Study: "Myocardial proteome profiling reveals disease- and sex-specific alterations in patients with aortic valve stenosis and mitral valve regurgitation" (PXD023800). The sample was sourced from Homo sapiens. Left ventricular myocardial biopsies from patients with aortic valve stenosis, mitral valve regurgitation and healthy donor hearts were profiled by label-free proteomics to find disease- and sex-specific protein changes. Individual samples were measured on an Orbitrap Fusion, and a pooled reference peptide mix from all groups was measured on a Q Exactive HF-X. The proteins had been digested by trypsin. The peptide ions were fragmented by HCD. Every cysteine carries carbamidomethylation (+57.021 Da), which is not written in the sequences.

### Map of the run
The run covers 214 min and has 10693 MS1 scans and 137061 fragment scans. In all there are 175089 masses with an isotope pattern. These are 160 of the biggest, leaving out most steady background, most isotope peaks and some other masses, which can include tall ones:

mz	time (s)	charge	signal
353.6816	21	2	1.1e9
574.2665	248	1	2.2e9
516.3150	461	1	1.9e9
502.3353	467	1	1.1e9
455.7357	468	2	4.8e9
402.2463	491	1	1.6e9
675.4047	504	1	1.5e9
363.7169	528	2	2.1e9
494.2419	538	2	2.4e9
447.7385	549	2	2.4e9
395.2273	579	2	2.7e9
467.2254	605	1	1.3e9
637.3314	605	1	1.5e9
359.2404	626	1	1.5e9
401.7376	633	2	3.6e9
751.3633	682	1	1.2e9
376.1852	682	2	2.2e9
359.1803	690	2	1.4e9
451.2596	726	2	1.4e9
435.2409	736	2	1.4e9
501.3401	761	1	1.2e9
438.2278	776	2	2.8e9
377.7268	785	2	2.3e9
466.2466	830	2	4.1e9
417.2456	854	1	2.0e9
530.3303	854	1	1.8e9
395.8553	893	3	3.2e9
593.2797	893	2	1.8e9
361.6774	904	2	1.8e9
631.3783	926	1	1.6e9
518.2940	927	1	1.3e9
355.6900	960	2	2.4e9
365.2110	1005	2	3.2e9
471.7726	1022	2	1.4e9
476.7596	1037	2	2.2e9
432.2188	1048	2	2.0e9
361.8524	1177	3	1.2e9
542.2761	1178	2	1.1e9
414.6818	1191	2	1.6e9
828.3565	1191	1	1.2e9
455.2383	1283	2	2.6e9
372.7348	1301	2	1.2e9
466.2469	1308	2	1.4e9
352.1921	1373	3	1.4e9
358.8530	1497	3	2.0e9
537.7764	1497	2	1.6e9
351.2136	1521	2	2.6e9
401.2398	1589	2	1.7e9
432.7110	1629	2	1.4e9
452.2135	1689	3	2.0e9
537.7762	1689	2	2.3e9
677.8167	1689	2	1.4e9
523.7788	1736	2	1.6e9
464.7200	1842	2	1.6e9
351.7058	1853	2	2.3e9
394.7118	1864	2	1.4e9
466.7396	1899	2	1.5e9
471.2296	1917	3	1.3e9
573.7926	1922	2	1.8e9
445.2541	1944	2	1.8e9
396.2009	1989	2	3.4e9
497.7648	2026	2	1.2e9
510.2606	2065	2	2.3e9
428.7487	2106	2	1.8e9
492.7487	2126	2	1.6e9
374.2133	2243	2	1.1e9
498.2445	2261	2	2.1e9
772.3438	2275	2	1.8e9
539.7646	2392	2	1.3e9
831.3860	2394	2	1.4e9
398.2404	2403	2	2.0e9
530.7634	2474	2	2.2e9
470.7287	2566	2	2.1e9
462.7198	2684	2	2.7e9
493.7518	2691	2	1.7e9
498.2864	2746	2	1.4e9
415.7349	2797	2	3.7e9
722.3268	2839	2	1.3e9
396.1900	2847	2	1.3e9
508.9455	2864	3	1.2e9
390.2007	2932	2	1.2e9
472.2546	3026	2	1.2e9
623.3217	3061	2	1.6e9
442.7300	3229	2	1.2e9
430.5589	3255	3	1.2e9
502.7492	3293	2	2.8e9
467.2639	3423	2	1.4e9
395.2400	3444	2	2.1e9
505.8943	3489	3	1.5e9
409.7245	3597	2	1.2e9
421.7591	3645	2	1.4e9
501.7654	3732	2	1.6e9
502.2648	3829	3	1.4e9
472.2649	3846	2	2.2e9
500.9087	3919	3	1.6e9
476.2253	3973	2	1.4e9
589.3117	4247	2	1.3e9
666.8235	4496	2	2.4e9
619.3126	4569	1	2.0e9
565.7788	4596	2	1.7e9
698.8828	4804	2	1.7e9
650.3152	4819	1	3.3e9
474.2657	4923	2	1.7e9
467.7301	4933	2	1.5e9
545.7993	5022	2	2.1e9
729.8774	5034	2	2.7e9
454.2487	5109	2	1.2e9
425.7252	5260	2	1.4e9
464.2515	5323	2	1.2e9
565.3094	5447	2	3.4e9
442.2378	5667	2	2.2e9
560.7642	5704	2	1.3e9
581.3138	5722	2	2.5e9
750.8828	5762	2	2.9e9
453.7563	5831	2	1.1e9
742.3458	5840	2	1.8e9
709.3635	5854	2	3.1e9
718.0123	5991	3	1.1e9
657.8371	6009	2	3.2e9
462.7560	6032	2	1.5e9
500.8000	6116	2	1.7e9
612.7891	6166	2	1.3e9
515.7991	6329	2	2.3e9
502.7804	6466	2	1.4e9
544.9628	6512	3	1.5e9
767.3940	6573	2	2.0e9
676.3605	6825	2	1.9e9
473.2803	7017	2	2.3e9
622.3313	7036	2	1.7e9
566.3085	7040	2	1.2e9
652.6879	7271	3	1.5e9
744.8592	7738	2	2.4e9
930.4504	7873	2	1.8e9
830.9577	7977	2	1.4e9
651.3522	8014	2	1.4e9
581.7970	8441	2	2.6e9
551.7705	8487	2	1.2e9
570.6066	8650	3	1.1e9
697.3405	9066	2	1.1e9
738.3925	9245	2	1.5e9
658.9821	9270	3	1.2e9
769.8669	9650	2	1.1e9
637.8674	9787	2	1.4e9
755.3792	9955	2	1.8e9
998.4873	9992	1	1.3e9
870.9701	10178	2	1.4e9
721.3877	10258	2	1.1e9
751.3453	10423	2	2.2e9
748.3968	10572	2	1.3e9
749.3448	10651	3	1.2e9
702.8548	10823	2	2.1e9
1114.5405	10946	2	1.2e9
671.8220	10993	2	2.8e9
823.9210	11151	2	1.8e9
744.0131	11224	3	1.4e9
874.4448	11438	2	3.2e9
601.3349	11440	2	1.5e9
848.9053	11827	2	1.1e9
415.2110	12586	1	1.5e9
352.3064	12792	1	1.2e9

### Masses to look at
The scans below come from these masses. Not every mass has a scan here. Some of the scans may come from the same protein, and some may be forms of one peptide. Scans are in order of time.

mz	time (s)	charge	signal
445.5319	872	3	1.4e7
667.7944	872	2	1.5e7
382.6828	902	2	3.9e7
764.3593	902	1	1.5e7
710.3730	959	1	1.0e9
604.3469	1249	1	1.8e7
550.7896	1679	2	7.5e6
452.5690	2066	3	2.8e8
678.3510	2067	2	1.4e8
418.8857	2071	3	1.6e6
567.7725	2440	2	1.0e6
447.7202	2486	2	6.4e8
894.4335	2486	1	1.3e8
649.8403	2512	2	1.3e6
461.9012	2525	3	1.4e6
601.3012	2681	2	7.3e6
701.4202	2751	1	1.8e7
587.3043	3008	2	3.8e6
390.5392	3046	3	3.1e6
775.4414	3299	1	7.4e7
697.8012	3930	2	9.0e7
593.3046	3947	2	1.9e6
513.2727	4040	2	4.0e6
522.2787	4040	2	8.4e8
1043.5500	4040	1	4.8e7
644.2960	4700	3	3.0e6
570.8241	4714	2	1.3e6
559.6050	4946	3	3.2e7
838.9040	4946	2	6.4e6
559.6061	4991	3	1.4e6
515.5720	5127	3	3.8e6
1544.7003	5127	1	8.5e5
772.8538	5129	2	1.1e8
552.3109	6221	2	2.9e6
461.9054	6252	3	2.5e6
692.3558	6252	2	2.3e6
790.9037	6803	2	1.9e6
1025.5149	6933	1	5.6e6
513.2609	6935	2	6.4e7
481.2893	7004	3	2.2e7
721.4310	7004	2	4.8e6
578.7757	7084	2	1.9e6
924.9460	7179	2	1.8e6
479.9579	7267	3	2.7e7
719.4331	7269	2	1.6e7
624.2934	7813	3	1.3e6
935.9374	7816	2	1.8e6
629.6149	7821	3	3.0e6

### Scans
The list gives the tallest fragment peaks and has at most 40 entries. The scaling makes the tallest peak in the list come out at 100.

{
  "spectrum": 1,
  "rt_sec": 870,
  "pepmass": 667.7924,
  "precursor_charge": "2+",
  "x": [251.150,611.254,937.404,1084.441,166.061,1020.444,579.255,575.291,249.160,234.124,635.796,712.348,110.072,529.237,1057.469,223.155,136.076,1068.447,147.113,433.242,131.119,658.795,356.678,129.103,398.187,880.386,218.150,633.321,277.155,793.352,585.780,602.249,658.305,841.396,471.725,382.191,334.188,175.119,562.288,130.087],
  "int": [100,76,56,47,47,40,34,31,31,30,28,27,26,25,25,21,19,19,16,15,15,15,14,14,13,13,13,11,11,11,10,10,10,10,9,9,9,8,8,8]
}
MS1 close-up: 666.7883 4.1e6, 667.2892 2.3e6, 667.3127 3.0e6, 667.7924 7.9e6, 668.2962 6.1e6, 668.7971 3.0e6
Fragment matches: immonium H 110.072 | y1-H2O 129.103 | y1-NH3 130.087 | y1 147.113 | y2 218.150 | a2 223.155 | b2 251.150 | b3-CH4SO 334.188 | b3 398.187 | y4 433.242 | y5 562.288 | y11-CH4SO++ 579.255 | y11-H2O++ 602.249 | y11++ 611.254 | y6 633.321 | p-CH4SO++ 635.796 | p-H2O++ 658.795 | y7 793.352 | y8 880.386 | y9 937.404 | y10-CH4SO 1020.444 | y10 1084.441
Call: IHM[+15.9949]GSCAENTAK
Probability: 90%
Another precursor seems to contribute: YIDTEHGGSQAR, charge 2, m/z 667.31; its peaks: y1 175.119 | b2 277.155 | y6 575.291 | y7 712.348 | y8 841.396 | y10 1057.469

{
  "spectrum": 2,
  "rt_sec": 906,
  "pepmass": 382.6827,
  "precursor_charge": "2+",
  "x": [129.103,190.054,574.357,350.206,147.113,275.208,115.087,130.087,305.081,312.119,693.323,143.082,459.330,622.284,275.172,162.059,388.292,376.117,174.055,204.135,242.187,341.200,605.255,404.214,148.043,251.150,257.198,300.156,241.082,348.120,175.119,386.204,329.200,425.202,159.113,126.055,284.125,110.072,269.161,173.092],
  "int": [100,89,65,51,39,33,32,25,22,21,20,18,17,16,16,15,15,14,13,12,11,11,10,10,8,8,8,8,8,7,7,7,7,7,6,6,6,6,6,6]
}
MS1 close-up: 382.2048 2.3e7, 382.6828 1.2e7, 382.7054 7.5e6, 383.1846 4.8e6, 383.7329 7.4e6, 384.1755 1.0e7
Fragment matches: a2 115.087 | y1-H2O 129.103 | y1-NH3 130.087 | b2 143.082 | y1 147.113 | y2 204.135 | y3 275.172 | y4-H2O 386.204 | y4 404.214 | y5-NH3 605.255 | y5 622.284 | y6 693.323
Call: AAW[+31.9898]EAGK
Probability: 90%

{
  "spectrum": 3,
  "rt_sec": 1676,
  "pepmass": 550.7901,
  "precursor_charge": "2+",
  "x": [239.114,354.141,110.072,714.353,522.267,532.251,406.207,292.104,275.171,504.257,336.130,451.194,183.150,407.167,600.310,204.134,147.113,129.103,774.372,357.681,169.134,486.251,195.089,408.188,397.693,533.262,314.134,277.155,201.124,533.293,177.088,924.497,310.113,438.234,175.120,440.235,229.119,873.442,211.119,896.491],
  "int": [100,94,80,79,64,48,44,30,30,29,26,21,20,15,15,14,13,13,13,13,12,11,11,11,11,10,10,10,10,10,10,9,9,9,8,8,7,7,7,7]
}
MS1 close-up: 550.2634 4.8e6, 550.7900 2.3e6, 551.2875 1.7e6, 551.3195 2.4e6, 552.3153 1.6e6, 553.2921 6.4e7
Fragment matches: y2 177.088 | b7++ 357.681 | b8-NH3++ 397.693 | b8++ 406.207 | b6 600.310 | b7 714.353 | a9 896.491 | b9 924.497
Call: GRPTSTNPIAS
Probability: 60%

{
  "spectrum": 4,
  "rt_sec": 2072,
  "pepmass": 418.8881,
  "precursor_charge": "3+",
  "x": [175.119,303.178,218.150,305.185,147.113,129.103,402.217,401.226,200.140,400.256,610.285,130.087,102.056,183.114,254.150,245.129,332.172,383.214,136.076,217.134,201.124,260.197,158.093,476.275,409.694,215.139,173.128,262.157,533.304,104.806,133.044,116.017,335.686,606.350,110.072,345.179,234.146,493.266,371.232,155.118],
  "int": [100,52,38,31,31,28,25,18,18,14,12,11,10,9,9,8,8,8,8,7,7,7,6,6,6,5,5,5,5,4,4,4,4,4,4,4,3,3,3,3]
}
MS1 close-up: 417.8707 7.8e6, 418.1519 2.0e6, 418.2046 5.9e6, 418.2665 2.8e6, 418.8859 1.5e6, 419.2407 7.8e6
Fragment matches: immonium E 102.056 | immonium H 110.072 | y1-NH3 158.093 | y1 175.119 | a2 215.139 | y6++ 335.686 | y4 476.275 | y5 533.304
Call: IEAEAAHGTVTR
Probability: 55%

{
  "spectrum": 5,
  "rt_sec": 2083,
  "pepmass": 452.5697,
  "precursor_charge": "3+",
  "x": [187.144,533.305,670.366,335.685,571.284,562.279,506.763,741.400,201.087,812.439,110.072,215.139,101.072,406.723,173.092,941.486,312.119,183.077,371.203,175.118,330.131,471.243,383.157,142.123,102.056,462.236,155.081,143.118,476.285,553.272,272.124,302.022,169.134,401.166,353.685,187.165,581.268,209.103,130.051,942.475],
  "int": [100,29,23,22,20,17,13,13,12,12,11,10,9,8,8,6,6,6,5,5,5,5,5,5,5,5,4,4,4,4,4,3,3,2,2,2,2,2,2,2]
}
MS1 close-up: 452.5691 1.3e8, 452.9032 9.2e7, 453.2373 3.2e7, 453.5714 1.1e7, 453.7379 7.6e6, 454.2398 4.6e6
Fragment matches: immonium E 102.056 | immonium H 110.072 | int(EA-CO) 173.092 | y1 175.118 | int(EA-H2O) 183.077 | a2 187.144 | int(EA) 201.087 | int(AH) 209.103 | b2 215.139 | int(AEA) 272.124 | int(EAE-H2O) 312.119 | int(EAE) 330.131 | y6++ 335.685 | y7++ 371.203 | int(EAEA) 401.166 | y8++ 406.723 | y9-H2O++ 462.236 | y9++ 471.243 | y4 476.285 | y10++ 506.763 | y5 533.305 | y11-H2O++ 562.279 | y11++ 571.284 | y6 670.366 | y7 741.400 | y8 812.439 | y9 941.486
Call: TIEAEAAHGTVTR
Probability: 99%

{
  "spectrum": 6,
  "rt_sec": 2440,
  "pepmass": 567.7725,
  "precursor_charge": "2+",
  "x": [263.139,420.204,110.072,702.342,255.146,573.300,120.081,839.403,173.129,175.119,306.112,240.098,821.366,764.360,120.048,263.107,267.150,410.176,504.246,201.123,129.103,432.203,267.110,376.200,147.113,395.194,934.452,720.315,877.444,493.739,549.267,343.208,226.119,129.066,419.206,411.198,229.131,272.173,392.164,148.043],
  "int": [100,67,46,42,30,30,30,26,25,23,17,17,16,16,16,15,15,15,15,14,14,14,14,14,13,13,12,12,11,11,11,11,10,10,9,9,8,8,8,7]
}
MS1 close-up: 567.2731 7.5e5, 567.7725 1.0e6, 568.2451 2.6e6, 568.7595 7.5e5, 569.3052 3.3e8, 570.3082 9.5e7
Fragment matches: immonium H 110.072 | immonium F 120.081 | y1 175.119 | y2-NH3 255.146 | int(HE) 267.110 | a2 267.150 | y2 272.173 | y3 343.208 | y7-H2O++ 411.198 | y7++ 420.204 | b3 432.203 | y8++ 493.739 | y5 573.300 | y6 702.342 | y7 839.403
Call: FFHETEAPR picked at isotope +1
Probability: 90%

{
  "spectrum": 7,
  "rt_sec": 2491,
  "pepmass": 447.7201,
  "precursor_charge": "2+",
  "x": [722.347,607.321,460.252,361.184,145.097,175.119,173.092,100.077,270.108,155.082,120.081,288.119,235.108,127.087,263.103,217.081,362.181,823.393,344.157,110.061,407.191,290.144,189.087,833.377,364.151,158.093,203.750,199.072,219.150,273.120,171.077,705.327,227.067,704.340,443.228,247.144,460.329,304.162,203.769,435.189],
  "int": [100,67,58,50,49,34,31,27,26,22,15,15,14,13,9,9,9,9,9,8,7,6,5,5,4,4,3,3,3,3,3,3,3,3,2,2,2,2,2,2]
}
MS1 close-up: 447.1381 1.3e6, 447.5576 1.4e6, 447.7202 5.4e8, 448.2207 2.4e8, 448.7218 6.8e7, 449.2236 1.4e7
Fragment matches: immonium F 120.081 | a2 145.097 | b2-H2O 155.082 | y1-NH3 158.093 | b2 173.092 | y1 175.119 | int(TD-CO) 189.087 | int(TD-H2O) 199.072 | int(TD) 217.081 | int(FV-CO) 219.150 | int(DF-CO) 235.108 | int(FV) 247.144 | int(DF) 263.103 | b3-H2O 270.108 | y2-NH3 273.120 | b3 288.119 | y2 290.144 | y5++ 304.162 | y3-NH3 344.157 | y3 361.184 | int(TDF) 364.151 | a4 407.191 | b4 435.189 | y4-NH3 443.228 | y4 460.252 | y5 607.321 | y6-H2O 704.340 | y6-NH3 705.327 | y6 722.347 | y7 823.393
Call: ATDFVADR
Probability: 99%

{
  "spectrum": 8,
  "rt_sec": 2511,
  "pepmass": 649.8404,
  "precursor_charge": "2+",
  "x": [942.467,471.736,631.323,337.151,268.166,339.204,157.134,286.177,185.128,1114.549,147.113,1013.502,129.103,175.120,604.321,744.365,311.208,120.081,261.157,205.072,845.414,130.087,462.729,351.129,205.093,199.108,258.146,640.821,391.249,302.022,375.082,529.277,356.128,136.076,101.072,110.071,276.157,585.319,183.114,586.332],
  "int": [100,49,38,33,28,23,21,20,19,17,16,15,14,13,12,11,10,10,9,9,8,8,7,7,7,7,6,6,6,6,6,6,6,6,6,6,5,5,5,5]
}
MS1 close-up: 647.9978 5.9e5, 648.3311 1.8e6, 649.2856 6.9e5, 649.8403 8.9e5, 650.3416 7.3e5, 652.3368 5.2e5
Fragment matches: immonium Q 101.072 | a2 157.134 | y1 175.120 | b2 185.128 | int(PT) 199.108 | b3-H2O 268.166 | b3 286.177 | b4-H2O 339.204 | y8-H2O++ 462.729 | y8++ 471.736 | y4 529.277 | y6 744.365 | y7 845.414 | y8 942.467 | y9 1013.502 | y10 1114.549
Call: ALTAPTSQEQPR
Probability: 99%

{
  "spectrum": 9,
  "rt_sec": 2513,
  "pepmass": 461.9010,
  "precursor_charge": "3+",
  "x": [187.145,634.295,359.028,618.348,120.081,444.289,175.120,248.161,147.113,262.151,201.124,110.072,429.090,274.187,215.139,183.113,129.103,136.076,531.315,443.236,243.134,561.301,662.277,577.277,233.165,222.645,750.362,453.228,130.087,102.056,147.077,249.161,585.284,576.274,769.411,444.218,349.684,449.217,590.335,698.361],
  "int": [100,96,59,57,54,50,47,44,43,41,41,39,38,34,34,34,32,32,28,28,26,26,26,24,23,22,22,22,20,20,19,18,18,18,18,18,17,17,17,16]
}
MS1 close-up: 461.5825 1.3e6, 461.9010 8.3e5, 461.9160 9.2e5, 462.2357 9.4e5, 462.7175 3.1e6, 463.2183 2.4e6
Fragment matches: immonium E 102.056 | immonium H 110.072 | y1 175.120 | a2 187.145 | b2 215.139 | y6++ 349.684 | y5 561.301 | y11-H2O++ 576.274 | y11++ 585.284 | y6 698.361
Call: TIEAEAAHGT[+27.9949]VTR
Probability: 20%
Alternatives: TIEAEAAHGTVT[+27.9949]R (prob. 20%)
Positional isomers that this scan does not fully resolve.

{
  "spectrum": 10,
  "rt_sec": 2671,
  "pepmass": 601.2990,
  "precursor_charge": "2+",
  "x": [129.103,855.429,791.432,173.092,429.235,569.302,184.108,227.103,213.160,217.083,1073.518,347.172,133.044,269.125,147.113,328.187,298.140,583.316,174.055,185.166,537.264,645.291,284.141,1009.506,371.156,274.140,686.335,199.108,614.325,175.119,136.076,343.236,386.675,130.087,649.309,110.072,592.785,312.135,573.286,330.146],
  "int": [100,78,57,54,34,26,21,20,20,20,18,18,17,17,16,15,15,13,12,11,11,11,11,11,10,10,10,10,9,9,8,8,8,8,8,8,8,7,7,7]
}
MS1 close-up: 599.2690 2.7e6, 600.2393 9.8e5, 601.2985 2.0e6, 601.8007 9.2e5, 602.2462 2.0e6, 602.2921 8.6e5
Fragment matches: y1-H2O 129.103 | y1-NH3 130.087 | immonium Y 136.076 | y1 147.113 | b2-NH3 330.146 | b2 347.172 | p-CH4SO++ 569.302 | p-NH3++ 592.785 | y5 645.291 | y7-CH4SO 791.432 | y7 855.429 | y8-CH4SO 1009.506
Call: KW[+31.9898]PLYM[+15.9949]STK
Probability: 90%

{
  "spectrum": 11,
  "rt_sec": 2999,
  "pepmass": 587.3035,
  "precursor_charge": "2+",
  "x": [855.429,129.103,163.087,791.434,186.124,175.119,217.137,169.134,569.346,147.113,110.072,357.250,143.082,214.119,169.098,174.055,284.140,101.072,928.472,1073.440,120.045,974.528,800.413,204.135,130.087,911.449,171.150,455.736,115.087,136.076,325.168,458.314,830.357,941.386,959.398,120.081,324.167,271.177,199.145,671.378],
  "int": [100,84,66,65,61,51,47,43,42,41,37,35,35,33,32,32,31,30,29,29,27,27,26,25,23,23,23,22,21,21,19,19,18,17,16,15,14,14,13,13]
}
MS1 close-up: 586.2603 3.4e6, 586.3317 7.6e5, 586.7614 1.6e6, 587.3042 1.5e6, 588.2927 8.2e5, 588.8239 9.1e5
Fragment matches: immonium Q 101.072 | y1-H2O 129.103 | y1-NH3 130.087 | y1 147.113 | a2 217.137 | y3 357.250 | y8-H2O++ 455.736 | y6 671.378 | y7 800.413 | y8-NH3 911.449 | y8 928.472
Call: IMQEEGQPLK picked at isotope +1
Probability: 85%

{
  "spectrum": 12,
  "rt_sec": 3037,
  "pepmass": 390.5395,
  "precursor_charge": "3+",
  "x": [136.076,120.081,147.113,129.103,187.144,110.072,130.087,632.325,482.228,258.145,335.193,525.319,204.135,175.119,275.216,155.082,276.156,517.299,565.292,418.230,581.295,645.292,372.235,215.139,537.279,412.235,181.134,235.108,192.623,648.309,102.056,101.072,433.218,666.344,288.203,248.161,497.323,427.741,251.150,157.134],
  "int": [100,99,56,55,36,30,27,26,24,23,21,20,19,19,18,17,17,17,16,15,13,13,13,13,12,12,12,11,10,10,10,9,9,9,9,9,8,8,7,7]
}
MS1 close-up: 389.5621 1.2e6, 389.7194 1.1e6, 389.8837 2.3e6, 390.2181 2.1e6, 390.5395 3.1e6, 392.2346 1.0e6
Fragment matches: y1-H2O 129.103 | y1-NH3 130.087 | immonium Y 136.076 | y1 147.113 | y2 248.161 | y3 335.193 | b3 412.235 | y4-CH4SO 418.230 | y4 482.228 | a4 497.323 | b4 525.319 | y5-CH4SO 581.295 | y5 645.292
Call: KWPLYM[+15.9949]STK
Probability: 99%

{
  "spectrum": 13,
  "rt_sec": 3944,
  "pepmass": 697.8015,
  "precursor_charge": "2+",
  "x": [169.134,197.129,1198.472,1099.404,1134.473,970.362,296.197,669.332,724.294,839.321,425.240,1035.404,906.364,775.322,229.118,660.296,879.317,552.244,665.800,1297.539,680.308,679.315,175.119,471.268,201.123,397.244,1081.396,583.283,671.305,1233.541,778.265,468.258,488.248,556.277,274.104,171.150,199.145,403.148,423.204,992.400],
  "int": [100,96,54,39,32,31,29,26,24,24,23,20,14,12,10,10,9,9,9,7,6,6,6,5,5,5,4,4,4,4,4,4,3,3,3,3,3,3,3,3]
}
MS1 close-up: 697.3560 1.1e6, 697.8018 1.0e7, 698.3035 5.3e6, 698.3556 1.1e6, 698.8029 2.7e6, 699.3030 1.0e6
Fragment matches: a2 169.134 | int(VV-CO) 171.150 | y1 175.119 | b2 197.129 | int(VV) 199.145 | int(VE-CO) 201.123 | int(VE) 229.118 | b3 296.197 | a4 397.244 | y3 423.204 | b4 425.240 | y4-CH4SO 488.248 | y4 552.244 | b5 556.277 | y6-CH4SO 660.296 | p-CH4SO++ 665.800 | b6 671.305 | y6 724.294 | y7-CH4SO 775.322 | y7 839.321 | y8-CH4SO 906.364 | y8 970.362 | y9-CH4SO 1035.404 | y9-H2O 1081.396 | y9 1099.404 | y10-CH4SO 1134.473 | y10 1198.472 | y11-CH4SO 1233.541 | y11 1297.539
Call: PVVEMDGDEM[+15.9949]TR
Probability: 99%

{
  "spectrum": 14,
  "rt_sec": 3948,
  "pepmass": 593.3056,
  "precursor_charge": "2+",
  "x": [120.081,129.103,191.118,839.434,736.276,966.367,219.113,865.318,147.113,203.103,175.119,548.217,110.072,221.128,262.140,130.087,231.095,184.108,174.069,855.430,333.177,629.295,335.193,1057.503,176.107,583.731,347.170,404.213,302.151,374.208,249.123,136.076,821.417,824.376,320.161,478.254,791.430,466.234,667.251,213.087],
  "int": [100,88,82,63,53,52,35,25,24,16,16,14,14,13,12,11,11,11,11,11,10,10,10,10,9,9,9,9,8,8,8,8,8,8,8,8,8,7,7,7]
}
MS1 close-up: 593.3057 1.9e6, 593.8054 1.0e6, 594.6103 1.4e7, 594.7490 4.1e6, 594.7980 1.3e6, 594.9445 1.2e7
Against scan 10, this peptide measures about 15.99 Da lighter. The peaks in common include scan 10's b2 and y1. Moved by the same mass: scan 10's y5 to 629.295, y7 to 839.434.
Fragment matches: y1-H2O 129.103 | y1-NH3 130.087 | immonium Y 136.076 | y1 147.113 | y3 335.193 | b2 347.170 | y4 466.234 | y5 629.295 | y7-H2O 821.417 | y7 839.434 | y8 1057.503
Call: KW[+31.9898]PLYMSTK
Probability: 90%

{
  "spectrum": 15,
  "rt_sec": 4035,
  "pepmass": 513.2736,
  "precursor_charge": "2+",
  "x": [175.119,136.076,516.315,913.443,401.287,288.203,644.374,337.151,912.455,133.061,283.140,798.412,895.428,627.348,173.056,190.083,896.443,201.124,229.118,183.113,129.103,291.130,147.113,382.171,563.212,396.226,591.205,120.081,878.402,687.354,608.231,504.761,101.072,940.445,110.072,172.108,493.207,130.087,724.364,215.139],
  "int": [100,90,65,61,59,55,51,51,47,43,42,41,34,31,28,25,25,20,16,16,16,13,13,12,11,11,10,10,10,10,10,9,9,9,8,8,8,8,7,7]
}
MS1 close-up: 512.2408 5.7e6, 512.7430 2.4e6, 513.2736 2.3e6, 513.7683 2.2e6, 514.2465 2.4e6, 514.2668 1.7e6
Fragment matches: immonium Q 101.072 | y1 175.119 | a2 183.113 | int(DL-CO) 201.124 | int(DL) 229.118 | y2 288.203 | b4 382.171 | y3 401.287 | b5-NH3 493.207 | p-NH3++ 504.761 | y4 516.315 | b6-NH3 608.231 | y5-NH3 627.348 | y5 644.374 | y7-NH3 798.412 | y8-NH3 895.428 | y8 912.455
Call: LD[-18.0106]GNQDLIR
Probability: 70%

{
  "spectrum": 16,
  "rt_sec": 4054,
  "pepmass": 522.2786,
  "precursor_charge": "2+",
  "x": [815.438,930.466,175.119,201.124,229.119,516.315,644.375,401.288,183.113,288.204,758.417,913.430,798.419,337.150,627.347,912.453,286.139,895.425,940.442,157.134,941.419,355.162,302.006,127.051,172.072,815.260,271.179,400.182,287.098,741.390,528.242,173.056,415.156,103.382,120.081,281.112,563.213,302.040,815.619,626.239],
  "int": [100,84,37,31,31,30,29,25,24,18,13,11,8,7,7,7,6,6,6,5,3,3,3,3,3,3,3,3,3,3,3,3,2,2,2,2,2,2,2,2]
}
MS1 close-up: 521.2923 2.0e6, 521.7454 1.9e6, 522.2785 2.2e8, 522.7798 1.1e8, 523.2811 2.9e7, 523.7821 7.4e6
Fragment matches: int(GN) 172.072 | int(DG) 173.056 | y1 175.119 | a2 201.124 | b2 229.119 | y2-NH3 271.179 | b3 286.139 | int(DGN) 287.098 | y2 288.204 | b4 400.182 | y3 401.288 | int(DGNQ) 415.156 | y4 516.315 | b5 528.242 | b6-NH3 626.239 | y5-NH3 627.347 | y5 644.375 | y6-NH3 741.390 | y6 758.417 | y7-NH3 798.419 | y7 815.438 | y8-H2O 912.453 | y8-NH3 913.430 | y8 930.466
Call: LDGNQDLIR
Probability: 99%

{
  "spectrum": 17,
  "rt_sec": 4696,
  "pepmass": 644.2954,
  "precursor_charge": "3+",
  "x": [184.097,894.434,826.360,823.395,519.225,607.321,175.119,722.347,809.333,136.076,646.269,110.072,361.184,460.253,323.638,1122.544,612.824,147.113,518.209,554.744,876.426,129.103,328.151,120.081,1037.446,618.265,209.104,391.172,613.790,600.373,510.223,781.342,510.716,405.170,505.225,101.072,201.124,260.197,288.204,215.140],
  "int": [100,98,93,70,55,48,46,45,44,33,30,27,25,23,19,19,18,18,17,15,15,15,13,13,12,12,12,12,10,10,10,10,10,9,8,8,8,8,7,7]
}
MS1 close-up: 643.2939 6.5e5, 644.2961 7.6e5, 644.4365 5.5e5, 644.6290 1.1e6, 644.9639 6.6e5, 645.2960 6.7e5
Relative to scan 7, this peptide measures about 1036.44 Da heavier. Shared peaks include scan 7's y1, y3, y4, y5, y6 and y7.
Fragment matches: immonium Q 101.072 | immonium H 110.072 | immonium F 120.081 | immonium Y 136.076 | y1 175.119 | b2 209.104 | b6++ 323.638 | b3-H2O 328.151 | y3 361.184 | b7++ 405.170 | y4 460.253 | b8-H2O++ 510.223 | b8-NH3++ 510.716 | b5 518.209 | b8++ 519.225 | b9++ 554.744 | y5 607.321 | b6 646.269 | y6 722.347 | a7 781.342 | b7 809.333 | y7 823.395 | y8-H2O 876.426 | y8 894.434 | b8 1037.446 | y9 1122.544
Call: HAHGDQYK[+100.0160]ATDFVADR
Probability: 90%

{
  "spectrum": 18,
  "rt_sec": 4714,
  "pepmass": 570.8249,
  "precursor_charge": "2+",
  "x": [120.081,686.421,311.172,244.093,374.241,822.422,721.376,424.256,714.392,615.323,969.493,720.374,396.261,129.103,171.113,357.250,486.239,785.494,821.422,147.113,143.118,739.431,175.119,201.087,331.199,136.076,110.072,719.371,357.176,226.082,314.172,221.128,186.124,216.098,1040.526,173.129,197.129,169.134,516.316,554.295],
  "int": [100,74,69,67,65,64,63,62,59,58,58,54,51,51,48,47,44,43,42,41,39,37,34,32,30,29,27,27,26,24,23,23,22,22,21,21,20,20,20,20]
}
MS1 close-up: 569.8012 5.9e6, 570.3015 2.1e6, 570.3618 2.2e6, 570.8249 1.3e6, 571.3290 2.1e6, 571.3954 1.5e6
Fragment matches: y1 175.119 | b2 201.087 | b3 314.172 | y6 615.323 | y7 714.392
Call: EALLVANGTPR
Probability: 90%

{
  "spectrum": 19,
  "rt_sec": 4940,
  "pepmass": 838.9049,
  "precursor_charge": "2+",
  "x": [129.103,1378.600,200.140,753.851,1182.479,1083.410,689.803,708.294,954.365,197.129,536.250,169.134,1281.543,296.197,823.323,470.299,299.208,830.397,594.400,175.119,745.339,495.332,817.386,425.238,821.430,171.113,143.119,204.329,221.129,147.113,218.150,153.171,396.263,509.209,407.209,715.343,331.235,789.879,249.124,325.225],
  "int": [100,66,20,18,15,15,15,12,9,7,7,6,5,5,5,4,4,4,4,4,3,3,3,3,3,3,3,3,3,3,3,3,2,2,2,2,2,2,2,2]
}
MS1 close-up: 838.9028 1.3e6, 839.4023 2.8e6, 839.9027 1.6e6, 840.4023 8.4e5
Fragment matches: a2 143.119 | int(PV-CO) 169.134 | b2 171.113 | y1 175.119 | int(PV) 197.129 | int(AK) 200.140 | int(PVV) 296.197 | b3 299.208 | int(KPV) 325.225 | b4 396.263 | y3 407.209 | int(PVVE) 425.238 | b5 495.332 | y4 536.250 | b6 594.400 | y12++ 689.803 | y6 708.294 | y13-NH3++ 745.339 | y13++ 753.851 | y7 823.323 | p-NH3++ 830.397 | y8 954.365 | y9 1083.410 | y10 1182.479 | y11 1281.543 | y12 1378.600
Call: VAKPVVEMDGDEMTR
Probability: 99%

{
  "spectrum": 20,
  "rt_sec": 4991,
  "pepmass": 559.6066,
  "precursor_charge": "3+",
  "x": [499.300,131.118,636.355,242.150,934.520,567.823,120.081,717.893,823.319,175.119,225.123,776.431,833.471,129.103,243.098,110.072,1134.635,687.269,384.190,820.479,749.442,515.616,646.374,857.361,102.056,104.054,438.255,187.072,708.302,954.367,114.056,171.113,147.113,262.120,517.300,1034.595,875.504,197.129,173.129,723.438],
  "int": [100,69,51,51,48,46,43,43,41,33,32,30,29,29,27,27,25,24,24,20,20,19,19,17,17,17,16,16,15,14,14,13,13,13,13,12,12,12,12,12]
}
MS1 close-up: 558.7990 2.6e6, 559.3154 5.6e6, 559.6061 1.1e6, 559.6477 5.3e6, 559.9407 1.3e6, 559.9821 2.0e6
Same neutral mass as scan 19, at another charge. Shared peaks include scan 19's b2, y1, y6, y7 and y8.
Fragment matches: immonium E 102.056 | immonium M 104.054 | b2 171.113 | y1 175.119 | y6 708.302 | b7 723.438 | y7 823.319 | y8 954.367
Call: VAKPVVEMDGDEMTR
Probability: 90%
Another precursor seems to contribute: LQGSGVTVNALHPGVAR, charge 3, m/z 559.31; its peaks: b2 242.150 | y5 499.300 | y6 636.355 | y7 749.442 | y8 820.479 | y9 934.520 | y11 1134.635

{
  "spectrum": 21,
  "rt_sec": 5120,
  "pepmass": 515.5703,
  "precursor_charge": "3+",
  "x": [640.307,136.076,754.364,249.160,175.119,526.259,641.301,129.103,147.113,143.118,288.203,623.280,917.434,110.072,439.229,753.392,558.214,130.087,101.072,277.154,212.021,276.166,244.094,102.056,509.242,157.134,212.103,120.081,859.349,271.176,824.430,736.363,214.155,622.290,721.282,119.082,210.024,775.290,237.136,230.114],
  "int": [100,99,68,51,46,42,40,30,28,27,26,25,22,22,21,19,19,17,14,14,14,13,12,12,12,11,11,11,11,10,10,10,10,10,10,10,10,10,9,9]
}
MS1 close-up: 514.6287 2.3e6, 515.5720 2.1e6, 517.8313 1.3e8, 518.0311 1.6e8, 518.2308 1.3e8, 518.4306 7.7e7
Fragment matches: immonium Q 101.072 | immonium E 102.056 | immonium Y 136.076 | y1 175.119 | b2 244.094 | y2 276.166 | y3 439.229 | y4-NH3 509.242 | y4 526.259 | b5 558.214 | y5-H2O 622.290 | y5-NH3 623.280 | y5 640.307 | b6 721.282 | y6-NH3 736.363 | y6 753.392 | b7-NH3 775.290 | y7 824.430
Call: NEQDAYAINSYTR
Probability: 99%

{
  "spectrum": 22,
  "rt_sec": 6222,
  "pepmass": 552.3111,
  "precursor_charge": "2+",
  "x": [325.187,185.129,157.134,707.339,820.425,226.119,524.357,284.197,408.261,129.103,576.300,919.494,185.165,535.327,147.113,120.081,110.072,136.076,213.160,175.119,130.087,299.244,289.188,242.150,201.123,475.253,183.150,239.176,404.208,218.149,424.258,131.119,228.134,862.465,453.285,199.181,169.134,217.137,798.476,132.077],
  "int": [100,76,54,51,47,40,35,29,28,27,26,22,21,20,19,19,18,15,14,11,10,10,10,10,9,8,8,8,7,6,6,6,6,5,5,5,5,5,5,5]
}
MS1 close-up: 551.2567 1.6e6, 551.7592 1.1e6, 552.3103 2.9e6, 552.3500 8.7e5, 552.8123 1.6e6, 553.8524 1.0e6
Fragment matches: y1-H2O 129.103 | y1-NH3 130.087 | y1 147.113 | a2 157.134 | b2 185.129 | int(LV-CO) 185.165 | y2-NH3 201.123 | int(LV) 213.160 | y2 218.149 | b3 284.197 | y3 289.188 | y5 475.253 | y6 576.300 | y7 707.339 | y8 820.425 | y9 919.494
Call: ALVLMTADAAK
Probability: 99%

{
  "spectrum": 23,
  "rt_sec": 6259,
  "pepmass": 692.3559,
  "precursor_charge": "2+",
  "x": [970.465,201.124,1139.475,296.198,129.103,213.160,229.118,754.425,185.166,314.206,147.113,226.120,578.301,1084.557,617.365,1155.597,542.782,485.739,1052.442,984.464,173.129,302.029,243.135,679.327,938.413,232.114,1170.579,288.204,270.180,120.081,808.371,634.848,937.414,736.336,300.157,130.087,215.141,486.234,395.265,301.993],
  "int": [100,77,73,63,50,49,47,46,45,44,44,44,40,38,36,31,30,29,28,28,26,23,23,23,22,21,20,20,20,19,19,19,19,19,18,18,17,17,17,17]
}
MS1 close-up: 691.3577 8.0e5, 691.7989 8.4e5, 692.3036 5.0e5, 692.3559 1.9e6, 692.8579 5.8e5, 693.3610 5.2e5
Fragment matches: y1-H2O 129.103 | y1-NH3 130.087 | y1 147.113 | a2 201.124 | b2 229.118 | b3 300.157 | y10++ 542.782 | y11++ 578.301 | y6 617.365 | y12++ 634.848 | y7 754.425 | y10 1084.557 | y11 1155.597
Call: DLAGCIHGLSNVK
Probability: 99%

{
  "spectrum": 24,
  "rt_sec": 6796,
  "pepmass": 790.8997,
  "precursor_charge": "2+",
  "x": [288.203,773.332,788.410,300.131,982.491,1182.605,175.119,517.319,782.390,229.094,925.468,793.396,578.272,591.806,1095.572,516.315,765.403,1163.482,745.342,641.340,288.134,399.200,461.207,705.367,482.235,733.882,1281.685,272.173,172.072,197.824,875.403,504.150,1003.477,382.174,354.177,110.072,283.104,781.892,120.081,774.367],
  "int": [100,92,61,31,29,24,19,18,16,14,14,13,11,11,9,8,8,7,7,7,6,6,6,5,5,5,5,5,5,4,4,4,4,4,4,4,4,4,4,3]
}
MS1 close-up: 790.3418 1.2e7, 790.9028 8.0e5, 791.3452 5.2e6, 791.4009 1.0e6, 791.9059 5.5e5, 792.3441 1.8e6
Fragment matches: immonium H 110.072 | b2 172.072 | y1 175.119 | b3 229.094 | b4-NH3 283.104 | b4 300.131 | b5-NH3 382.174 | b5 399.200 | y6 578.272 | y12++ 591.806 | y13++ 641.340 | y15++ 705.367 | y16++ 733.882 | a9 765.403 | p-H2O++ 781.892 | p-NH3++ 782.390 | y8 788.410 | b9 793.396 | y9 925.468 | y10 982.491 | y11 1095.572 | y12 1182.605 | y13 1281.685
Call: NGGAVSLGHPIGMSGAR
Probability: 99%

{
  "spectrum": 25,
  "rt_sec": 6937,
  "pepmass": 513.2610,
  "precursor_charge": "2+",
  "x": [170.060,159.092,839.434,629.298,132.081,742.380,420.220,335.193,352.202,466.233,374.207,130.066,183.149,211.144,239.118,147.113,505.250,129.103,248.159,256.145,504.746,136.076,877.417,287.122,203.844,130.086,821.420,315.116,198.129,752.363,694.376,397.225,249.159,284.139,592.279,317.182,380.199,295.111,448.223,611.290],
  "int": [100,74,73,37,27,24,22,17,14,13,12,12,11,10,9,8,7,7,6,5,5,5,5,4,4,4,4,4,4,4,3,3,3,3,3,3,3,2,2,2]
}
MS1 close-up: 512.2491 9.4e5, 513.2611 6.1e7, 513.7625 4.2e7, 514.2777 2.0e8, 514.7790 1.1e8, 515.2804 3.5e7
Relative to scan 12, the neutral mass is about 144.09 Da lighter. Recurring here: scan 12's y1, y2 and y3.
Fragment matches: y1-H2O 129.103 | y1-NH3 130.086 | immonium Y 136.076 | y1 147.113 | immonium W 159.092 | int(PL-CO) 183.149 | int(PL) 211.144 | y2 248.159 | a2 256.145 | b2 284.139 | int(YM) 295.111 | y3-H2O 317.182 | y3 335.193 | int(PLY) 374.207 | b3 397.225 | y7++ 420.220 | y4-H2O 448.223 | y4 466.233 | p-NH3++ 504.746 | int(PLYM) 505.250 | int(PLYMS) 592.279 | y5-H2O 611.290 | y5 629.298 | y6 742.380 | y7-H2O 821.420 | y7 839.434
Call: WPLYMSTK
Probability: 99%

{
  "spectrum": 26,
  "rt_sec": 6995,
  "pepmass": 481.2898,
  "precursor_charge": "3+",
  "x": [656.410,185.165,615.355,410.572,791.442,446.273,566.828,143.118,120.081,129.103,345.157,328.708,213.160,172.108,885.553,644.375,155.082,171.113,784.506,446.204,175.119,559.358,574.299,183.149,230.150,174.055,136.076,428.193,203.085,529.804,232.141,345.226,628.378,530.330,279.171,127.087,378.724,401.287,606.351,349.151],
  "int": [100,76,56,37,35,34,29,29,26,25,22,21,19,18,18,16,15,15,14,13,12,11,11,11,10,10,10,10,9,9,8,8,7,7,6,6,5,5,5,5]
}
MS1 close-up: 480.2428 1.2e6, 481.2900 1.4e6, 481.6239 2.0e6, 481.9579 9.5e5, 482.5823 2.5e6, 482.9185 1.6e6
Fragment matches: int(PG-CO) 127.087 | int(IG-CO) 143.118 | int(PG) 155.082 | int(IG) 171.113 | y1 175.119 | a2 185.165 | b2 213.160 | int(TK) 230.150 | y2 232.141 | y6++ 328.708 | int(PGW[+3.9949]) 345.157 | y3 345.226 | int(GW[+3.9949]T) 349.151 | y11+++ 410.572 | int(PGW[+3.9949]T) 446.204 | y4 446.273 | y9-NH3++ 529.804 | y5 559.358 | y10++ 566.828 | int(PGW[+3.9949]TK) 574.299 | y11-H2O++ 606.351 | y11++ 615.355 | y6 656.410 | y7 784.506 | y8 885.553
Call: LVPGW[+3.9949]TKPITIGR
Probability: 90%

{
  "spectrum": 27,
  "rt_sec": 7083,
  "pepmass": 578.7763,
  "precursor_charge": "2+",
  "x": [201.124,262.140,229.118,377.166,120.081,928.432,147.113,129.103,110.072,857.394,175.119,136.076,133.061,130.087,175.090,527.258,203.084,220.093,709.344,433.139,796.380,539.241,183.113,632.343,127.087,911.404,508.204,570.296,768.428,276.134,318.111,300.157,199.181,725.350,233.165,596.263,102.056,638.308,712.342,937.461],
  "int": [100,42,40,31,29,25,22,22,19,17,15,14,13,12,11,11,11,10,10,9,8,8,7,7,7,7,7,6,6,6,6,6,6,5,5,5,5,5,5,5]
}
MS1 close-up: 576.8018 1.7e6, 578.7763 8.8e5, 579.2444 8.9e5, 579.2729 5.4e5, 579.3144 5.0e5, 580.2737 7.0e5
Against scan 23, this peptide measures about 227.16 Da lighter. The peaks in common include scan 23's b2 and b3. Shifted by that mass: that scan's y7 to 527.258 (y5 here), y10 to 857.394 (y8 here), y11 to 928.432 (y9 here).
Fragment matches: immonium H 110.072 | y1 133.061 | a2 201.124 | y2 220.093 | b2 229.118 | b3 300.157 | y5 527.258 | y8 857.394 | y9-NH3 911.404 | y9 928.432 | b9 937.461
Call: DLAGCIHGLSN
Probability: 99%

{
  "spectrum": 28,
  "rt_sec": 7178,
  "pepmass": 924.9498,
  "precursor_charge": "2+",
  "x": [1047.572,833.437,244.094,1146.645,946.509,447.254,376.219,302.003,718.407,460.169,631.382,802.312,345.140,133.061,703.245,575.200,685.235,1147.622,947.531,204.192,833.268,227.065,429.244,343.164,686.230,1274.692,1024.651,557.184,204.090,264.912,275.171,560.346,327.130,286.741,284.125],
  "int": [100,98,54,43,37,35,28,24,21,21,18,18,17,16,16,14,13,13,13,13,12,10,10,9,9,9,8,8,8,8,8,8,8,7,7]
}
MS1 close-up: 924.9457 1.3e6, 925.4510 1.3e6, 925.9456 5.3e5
Fragment matches: b2-NH3 227.065 | b2 244.094 | y2 275.171 | b3-H2O 327.130 | b3 345.140 | y3 376.219 | y4-H2O 429.244 | y4 447.254 | b4 460.169 | b5-H2O 557.184 | y5 560.346 | b5 575.200 | y6 631.382 | b6-H2O 685.235 | b6-NH3 686.230 | b6 703.245 | y7 718.407 | b7 802.312 | y8 833.437 | y9 946.509 | y10 1047.572 | y11 1146.645 | y12 1274.692
Call: DQTDDQVTIDSALATQK
Probability: 99%

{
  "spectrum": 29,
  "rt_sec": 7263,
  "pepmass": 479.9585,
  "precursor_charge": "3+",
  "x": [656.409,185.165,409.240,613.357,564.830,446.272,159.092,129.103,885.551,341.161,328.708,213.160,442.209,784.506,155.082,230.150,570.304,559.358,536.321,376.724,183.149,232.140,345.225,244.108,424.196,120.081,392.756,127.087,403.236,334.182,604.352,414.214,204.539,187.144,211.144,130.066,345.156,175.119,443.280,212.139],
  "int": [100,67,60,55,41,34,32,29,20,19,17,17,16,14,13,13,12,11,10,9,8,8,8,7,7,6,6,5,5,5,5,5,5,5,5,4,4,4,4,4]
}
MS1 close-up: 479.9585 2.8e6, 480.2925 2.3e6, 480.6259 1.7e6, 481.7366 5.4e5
Against scan 26, this peptide measures about 3.99 Da lighter. The peaks in common include scan 26's y2, y3, y4, y5, y6, y6++, y7 and y8. Moved by the same mass, divided by the ion's charge: that scan's y10++ to 564.830, y11++ to 613.357, y11+++ to 409.240.
Fragment matches: int(PG-CO) 127.087 | int(PG) 155.082 | immonium W 159.092 | y1 175.119 | int(PI-CO) 183.149 | a2 185.165 | int(PI) 211.144 | int(TK-H2O) 212.139 | b2 213.160 | int(TK) 230.150 | y2 232.140 | int(GW) 244.108 | y6++ 328.708 | int(PGW) 341.161 | int(GWT) 345.156 | y3 345.225 | y7++ 392.756 | y11+++ 409.240 | int(PGWT) 442.209 | y8++ 443.280 | y4 446.272 | y9++ 536.321 | y5 559.358 | y10++ 564.830 | int(PGWTK) 570.304 | y11-H2O++ 604.352 | y11++ 613.357 | y6 656.409 | y7 784.506 | y8 885.551
Call: LVPGWTKPITIGR
Probability: 99%

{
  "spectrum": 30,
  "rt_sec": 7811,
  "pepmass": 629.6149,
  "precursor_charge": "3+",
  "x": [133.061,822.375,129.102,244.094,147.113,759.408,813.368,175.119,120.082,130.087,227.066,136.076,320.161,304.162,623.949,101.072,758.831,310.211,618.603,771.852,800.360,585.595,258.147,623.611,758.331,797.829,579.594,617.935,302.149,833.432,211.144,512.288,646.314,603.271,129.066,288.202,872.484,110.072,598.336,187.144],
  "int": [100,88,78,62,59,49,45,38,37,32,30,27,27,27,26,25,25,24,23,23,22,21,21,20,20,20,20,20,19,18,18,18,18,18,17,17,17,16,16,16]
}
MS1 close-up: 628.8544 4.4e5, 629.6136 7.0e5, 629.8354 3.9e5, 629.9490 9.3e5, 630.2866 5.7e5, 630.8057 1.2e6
Fragment matches: immonium Q 101.072 | y1-H2O 129.102 | y1-NH3 130.087 | y1 147.113 | b2-NH3 227.066 | b2 244.094 | y2-NH3 258.147 | p-H2O+++ 623.611 | p-H2O+++ M+1 623.949 | y14++ 771.852 | y15-H2O++ 813.368 | y15++ 822.375 | y8 833.432
Call: DQTDDQVTIDSALATQK plus a calcium ion in place of two protons (+37.947 Da), site not determined
Probability: 40%

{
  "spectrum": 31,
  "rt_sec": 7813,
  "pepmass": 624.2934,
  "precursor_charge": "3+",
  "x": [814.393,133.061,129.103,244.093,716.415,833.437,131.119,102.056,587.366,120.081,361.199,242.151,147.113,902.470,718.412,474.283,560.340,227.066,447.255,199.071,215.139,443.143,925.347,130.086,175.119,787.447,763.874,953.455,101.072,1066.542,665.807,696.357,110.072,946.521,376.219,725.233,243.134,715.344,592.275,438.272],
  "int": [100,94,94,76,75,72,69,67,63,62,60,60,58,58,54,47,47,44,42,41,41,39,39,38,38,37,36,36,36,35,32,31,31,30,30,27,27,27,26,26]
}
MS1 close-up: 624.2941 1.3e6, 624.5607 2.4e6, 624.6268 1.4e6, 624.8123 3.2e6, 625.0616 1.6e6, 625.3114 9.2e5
Relative to scan 28, this peptide measures about 21.97 Da heavier. Shared peaks include that scan's b2, y3, y4, y5, y7, y8 and y9. Moved by the same mass: scan 28's b6 to 725.233.
Fragment matches: immonium Q 101.072 | y1-H2O 129.103 | y1-NH3 130.086 | y1 147.113 | b2-NH3 227.066 | b2 244.093 | y3 376.219 | b4-NH3 443.143 | y4 447.255 | y5 560.340 | y7 718.412 | b6 725.233 | y14++ 763.874 | y15++ 814.393 | y8 833.437 | b8 925.347 | y9 946.521
Call: DQTDDQVTIDSALATQK and a sodium ion in place of a proton (+21.982 Da), position not fixed by the fragments
Probability: 90%

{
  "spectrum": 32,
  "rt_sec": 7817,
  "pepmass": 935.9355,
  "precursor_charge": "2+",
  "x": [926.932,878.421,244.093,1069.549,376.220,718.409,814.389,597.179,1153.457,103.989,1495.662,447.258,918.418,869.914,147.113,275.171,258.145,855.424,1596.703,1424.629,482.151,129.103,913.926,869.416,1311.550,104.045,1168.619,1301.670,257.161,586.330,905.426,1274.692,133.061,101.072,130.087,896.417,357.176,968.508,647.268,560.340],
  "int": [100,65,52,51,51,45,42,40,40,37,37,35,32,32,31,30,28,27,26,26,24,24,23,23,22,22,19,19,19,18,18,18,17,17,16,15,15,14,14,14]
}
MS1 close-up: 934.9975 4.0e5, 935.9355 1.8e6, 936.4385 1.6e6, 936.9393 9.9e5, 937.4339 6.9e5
The same neutral mass as scan 31, at another charge and at about the same time. A modification may sit on another residue here, which would move the fragments between the two sites. The peaks in common include that scan's b2, y1, y3, y4, y5, y7 and y15++.
Fragment matches: immonium Q 101.072 | y1-H2O 129.103 | y1-NH3 130.087 | y1 147.113 | b2 244.093 | y2-H2O 257.161 | y2-NH3 258.145 | y2 275.171 | y3 376.220 | y4 447.258 | y5 560.340 | y7 718.409 | y15++ 814.389 | y8 855.424 | y16-H2O++ 869.416 | y16-NH3++ 869.914 | y16++ 878.421 | p-H2O++ 926.932 | y9 968.508 | y10 1069.549 | b10 1153.457 | y11 1168.619 | b12 1311.550 | b13 1424.629 | b14 1495.662 | b15 1596.703
Call: DQTDDQVTIDSALATQK, carrying a sodium ion in place of a proton (+21.982 Da) at an undetermined site
Probability: 90%

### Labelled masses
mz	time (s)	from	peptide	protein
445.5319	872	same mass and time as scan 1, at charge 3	IHM[+15.9949]GSCAENTAK	ACAT1
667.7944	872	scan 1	IHM[+15.9949]GSCAENTAK	ACAT1
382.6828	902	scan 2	AAW[+31.9898]EAGK	ACAT1
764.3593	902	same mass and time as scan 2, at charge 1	AAW[+31.9898]EAGK	ACAT1
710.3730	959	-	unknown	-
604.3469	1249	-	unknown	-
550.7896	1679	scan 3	GRPTSTNPIAS (uncertain)	IDH2, if the peptide is right
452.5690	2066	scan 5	TIEAEAAHGTVTR	IDH2
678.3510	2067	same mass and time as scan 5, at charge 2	TIEAEAAHGTVTR	IDH2
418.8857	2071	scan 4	IEAEAAHGTVTR (uncertain)	IDH2, if the peptide is right
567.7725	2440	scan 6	FFHETEAPR picked at isotope +1	NDUFA6
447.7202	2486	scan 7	ATDFVADR	IDH2
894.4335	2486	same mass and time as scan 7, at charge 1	ATDFVADR	IDH2
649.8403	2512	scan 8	ALTAPTSQEQPR	IDH2
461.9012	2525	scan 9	TIEAEAAHGT[+27.9949]VTR (only a guess)	IDH2, if the peptide is right
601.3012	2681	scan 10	KW[+31.9898]PLYM[+15.9949]STK	IDH2
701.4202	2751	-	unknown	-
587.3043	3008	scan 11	IMQEEGQPLK picked at isotope +1	-
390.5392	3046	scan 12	KWPLYM[+15.9949]STK	IDH2
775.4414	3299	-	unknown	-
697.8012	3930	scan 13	PVVEMDGDEM[+15.9949]TR	IDH2
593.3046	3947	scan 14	KW[+31.9898]PLYMSTK	IDH2
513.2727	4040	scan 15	LD[-18.0106]GNQDLIR (uncertain)	IDH2, if the peptide is right
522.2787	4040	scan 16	LDGNQDLIR	IDH2
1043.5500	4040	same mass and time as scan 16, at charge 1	LDGNQDLIR	IDH2
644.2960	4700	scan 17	HAHGDQYK[+100.0160]ATDFVADR	IDH2
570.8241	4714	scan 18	EALLVANGTPR	ALDH16A1
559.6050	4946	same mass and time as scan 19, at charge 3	VAKPVVEMDGDEMTR	IDH2
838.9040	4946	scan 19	VAKPVVEMDGDEMTR	IDH2
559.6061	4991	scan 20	VAKPVVEMDGDEMTR	IDH2
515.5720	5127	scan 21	NEQDAYAINSYTR	ACAT1
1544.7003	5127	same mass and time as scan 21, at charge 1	NEQDAYAINSYTR	ACAT1
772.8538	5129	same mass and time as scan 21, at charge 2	NEQDAYAINSYTR	ACAT1
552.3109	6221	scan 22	ALVLMTADAAK	ACAT1
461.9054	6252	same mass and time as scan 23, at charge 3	DLAGCIHGLSNVK	IDH2
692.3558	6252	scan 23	DLAGCIHGLSNVK	IDH2
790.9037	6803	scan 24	NGGAVSLGHPIGMSGAR	ACAT1
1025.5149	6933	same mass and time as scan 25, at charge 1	WPLYMSTK	IDH2
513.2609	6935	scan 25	WPLYMSTK	IDH2
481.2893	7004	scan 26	LVPGW[+3.9949]TKPITIGR	IDH2
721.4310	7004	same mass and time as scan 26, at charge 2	LVPGW[+3.9949]TKPITIGR	IDH2
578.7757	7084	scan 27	DLAGCIHGLSN	IDH2
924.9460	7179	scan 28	DQTDDQVTIDSALATQK	IDH2
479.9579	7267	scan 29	LVPGWTKPITIGR	IDH2
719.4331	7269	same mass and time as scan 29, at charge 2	LVPGWTKPITIGR	IDH2
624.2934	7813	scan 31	DQTDDQVTIDSALATQK with a sodium ion in place of a proton (+21.982 Da); the site is not settled	IDH2
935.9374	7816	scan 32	DQTDDQVTIDSALATQK with a sodium ion in place of a proton (+21.982 Da); the site is not settled	IDH2
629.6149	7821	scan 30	DQTDDQVTIDSALATQK with a calcium ion in place of two protons (+37.947 Da) (unlocalised) (only a guess)	IDH2, if the peptide is right

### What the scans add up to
- Scans 1, 2, 21, 22 and 24: 5 peptides of Acetyl-CoA acetyltransferase, mitochondrial (ACAT1, P24752). These scans cover residues 191-202, 209-221, 224-230, 292-302 and 377-393 of its 427 residues.
- Scans 5, 7, 8, 10, 12, 13, 14, 16, 17, 19, 20, 23, 25, 26, 27, 28, 29, 31 and 32: 13 peptides of Isocitrate dehydrogenase [NADP], mitochondrial (IDH2, P48735). These scans cover residues 25-36, 46-60, 90-106, 160-188, 243-251, 341-353, 385-393 and 414-426 of its 452 residues. Scans 3, 4, 9, 15 and 30 may belong here too.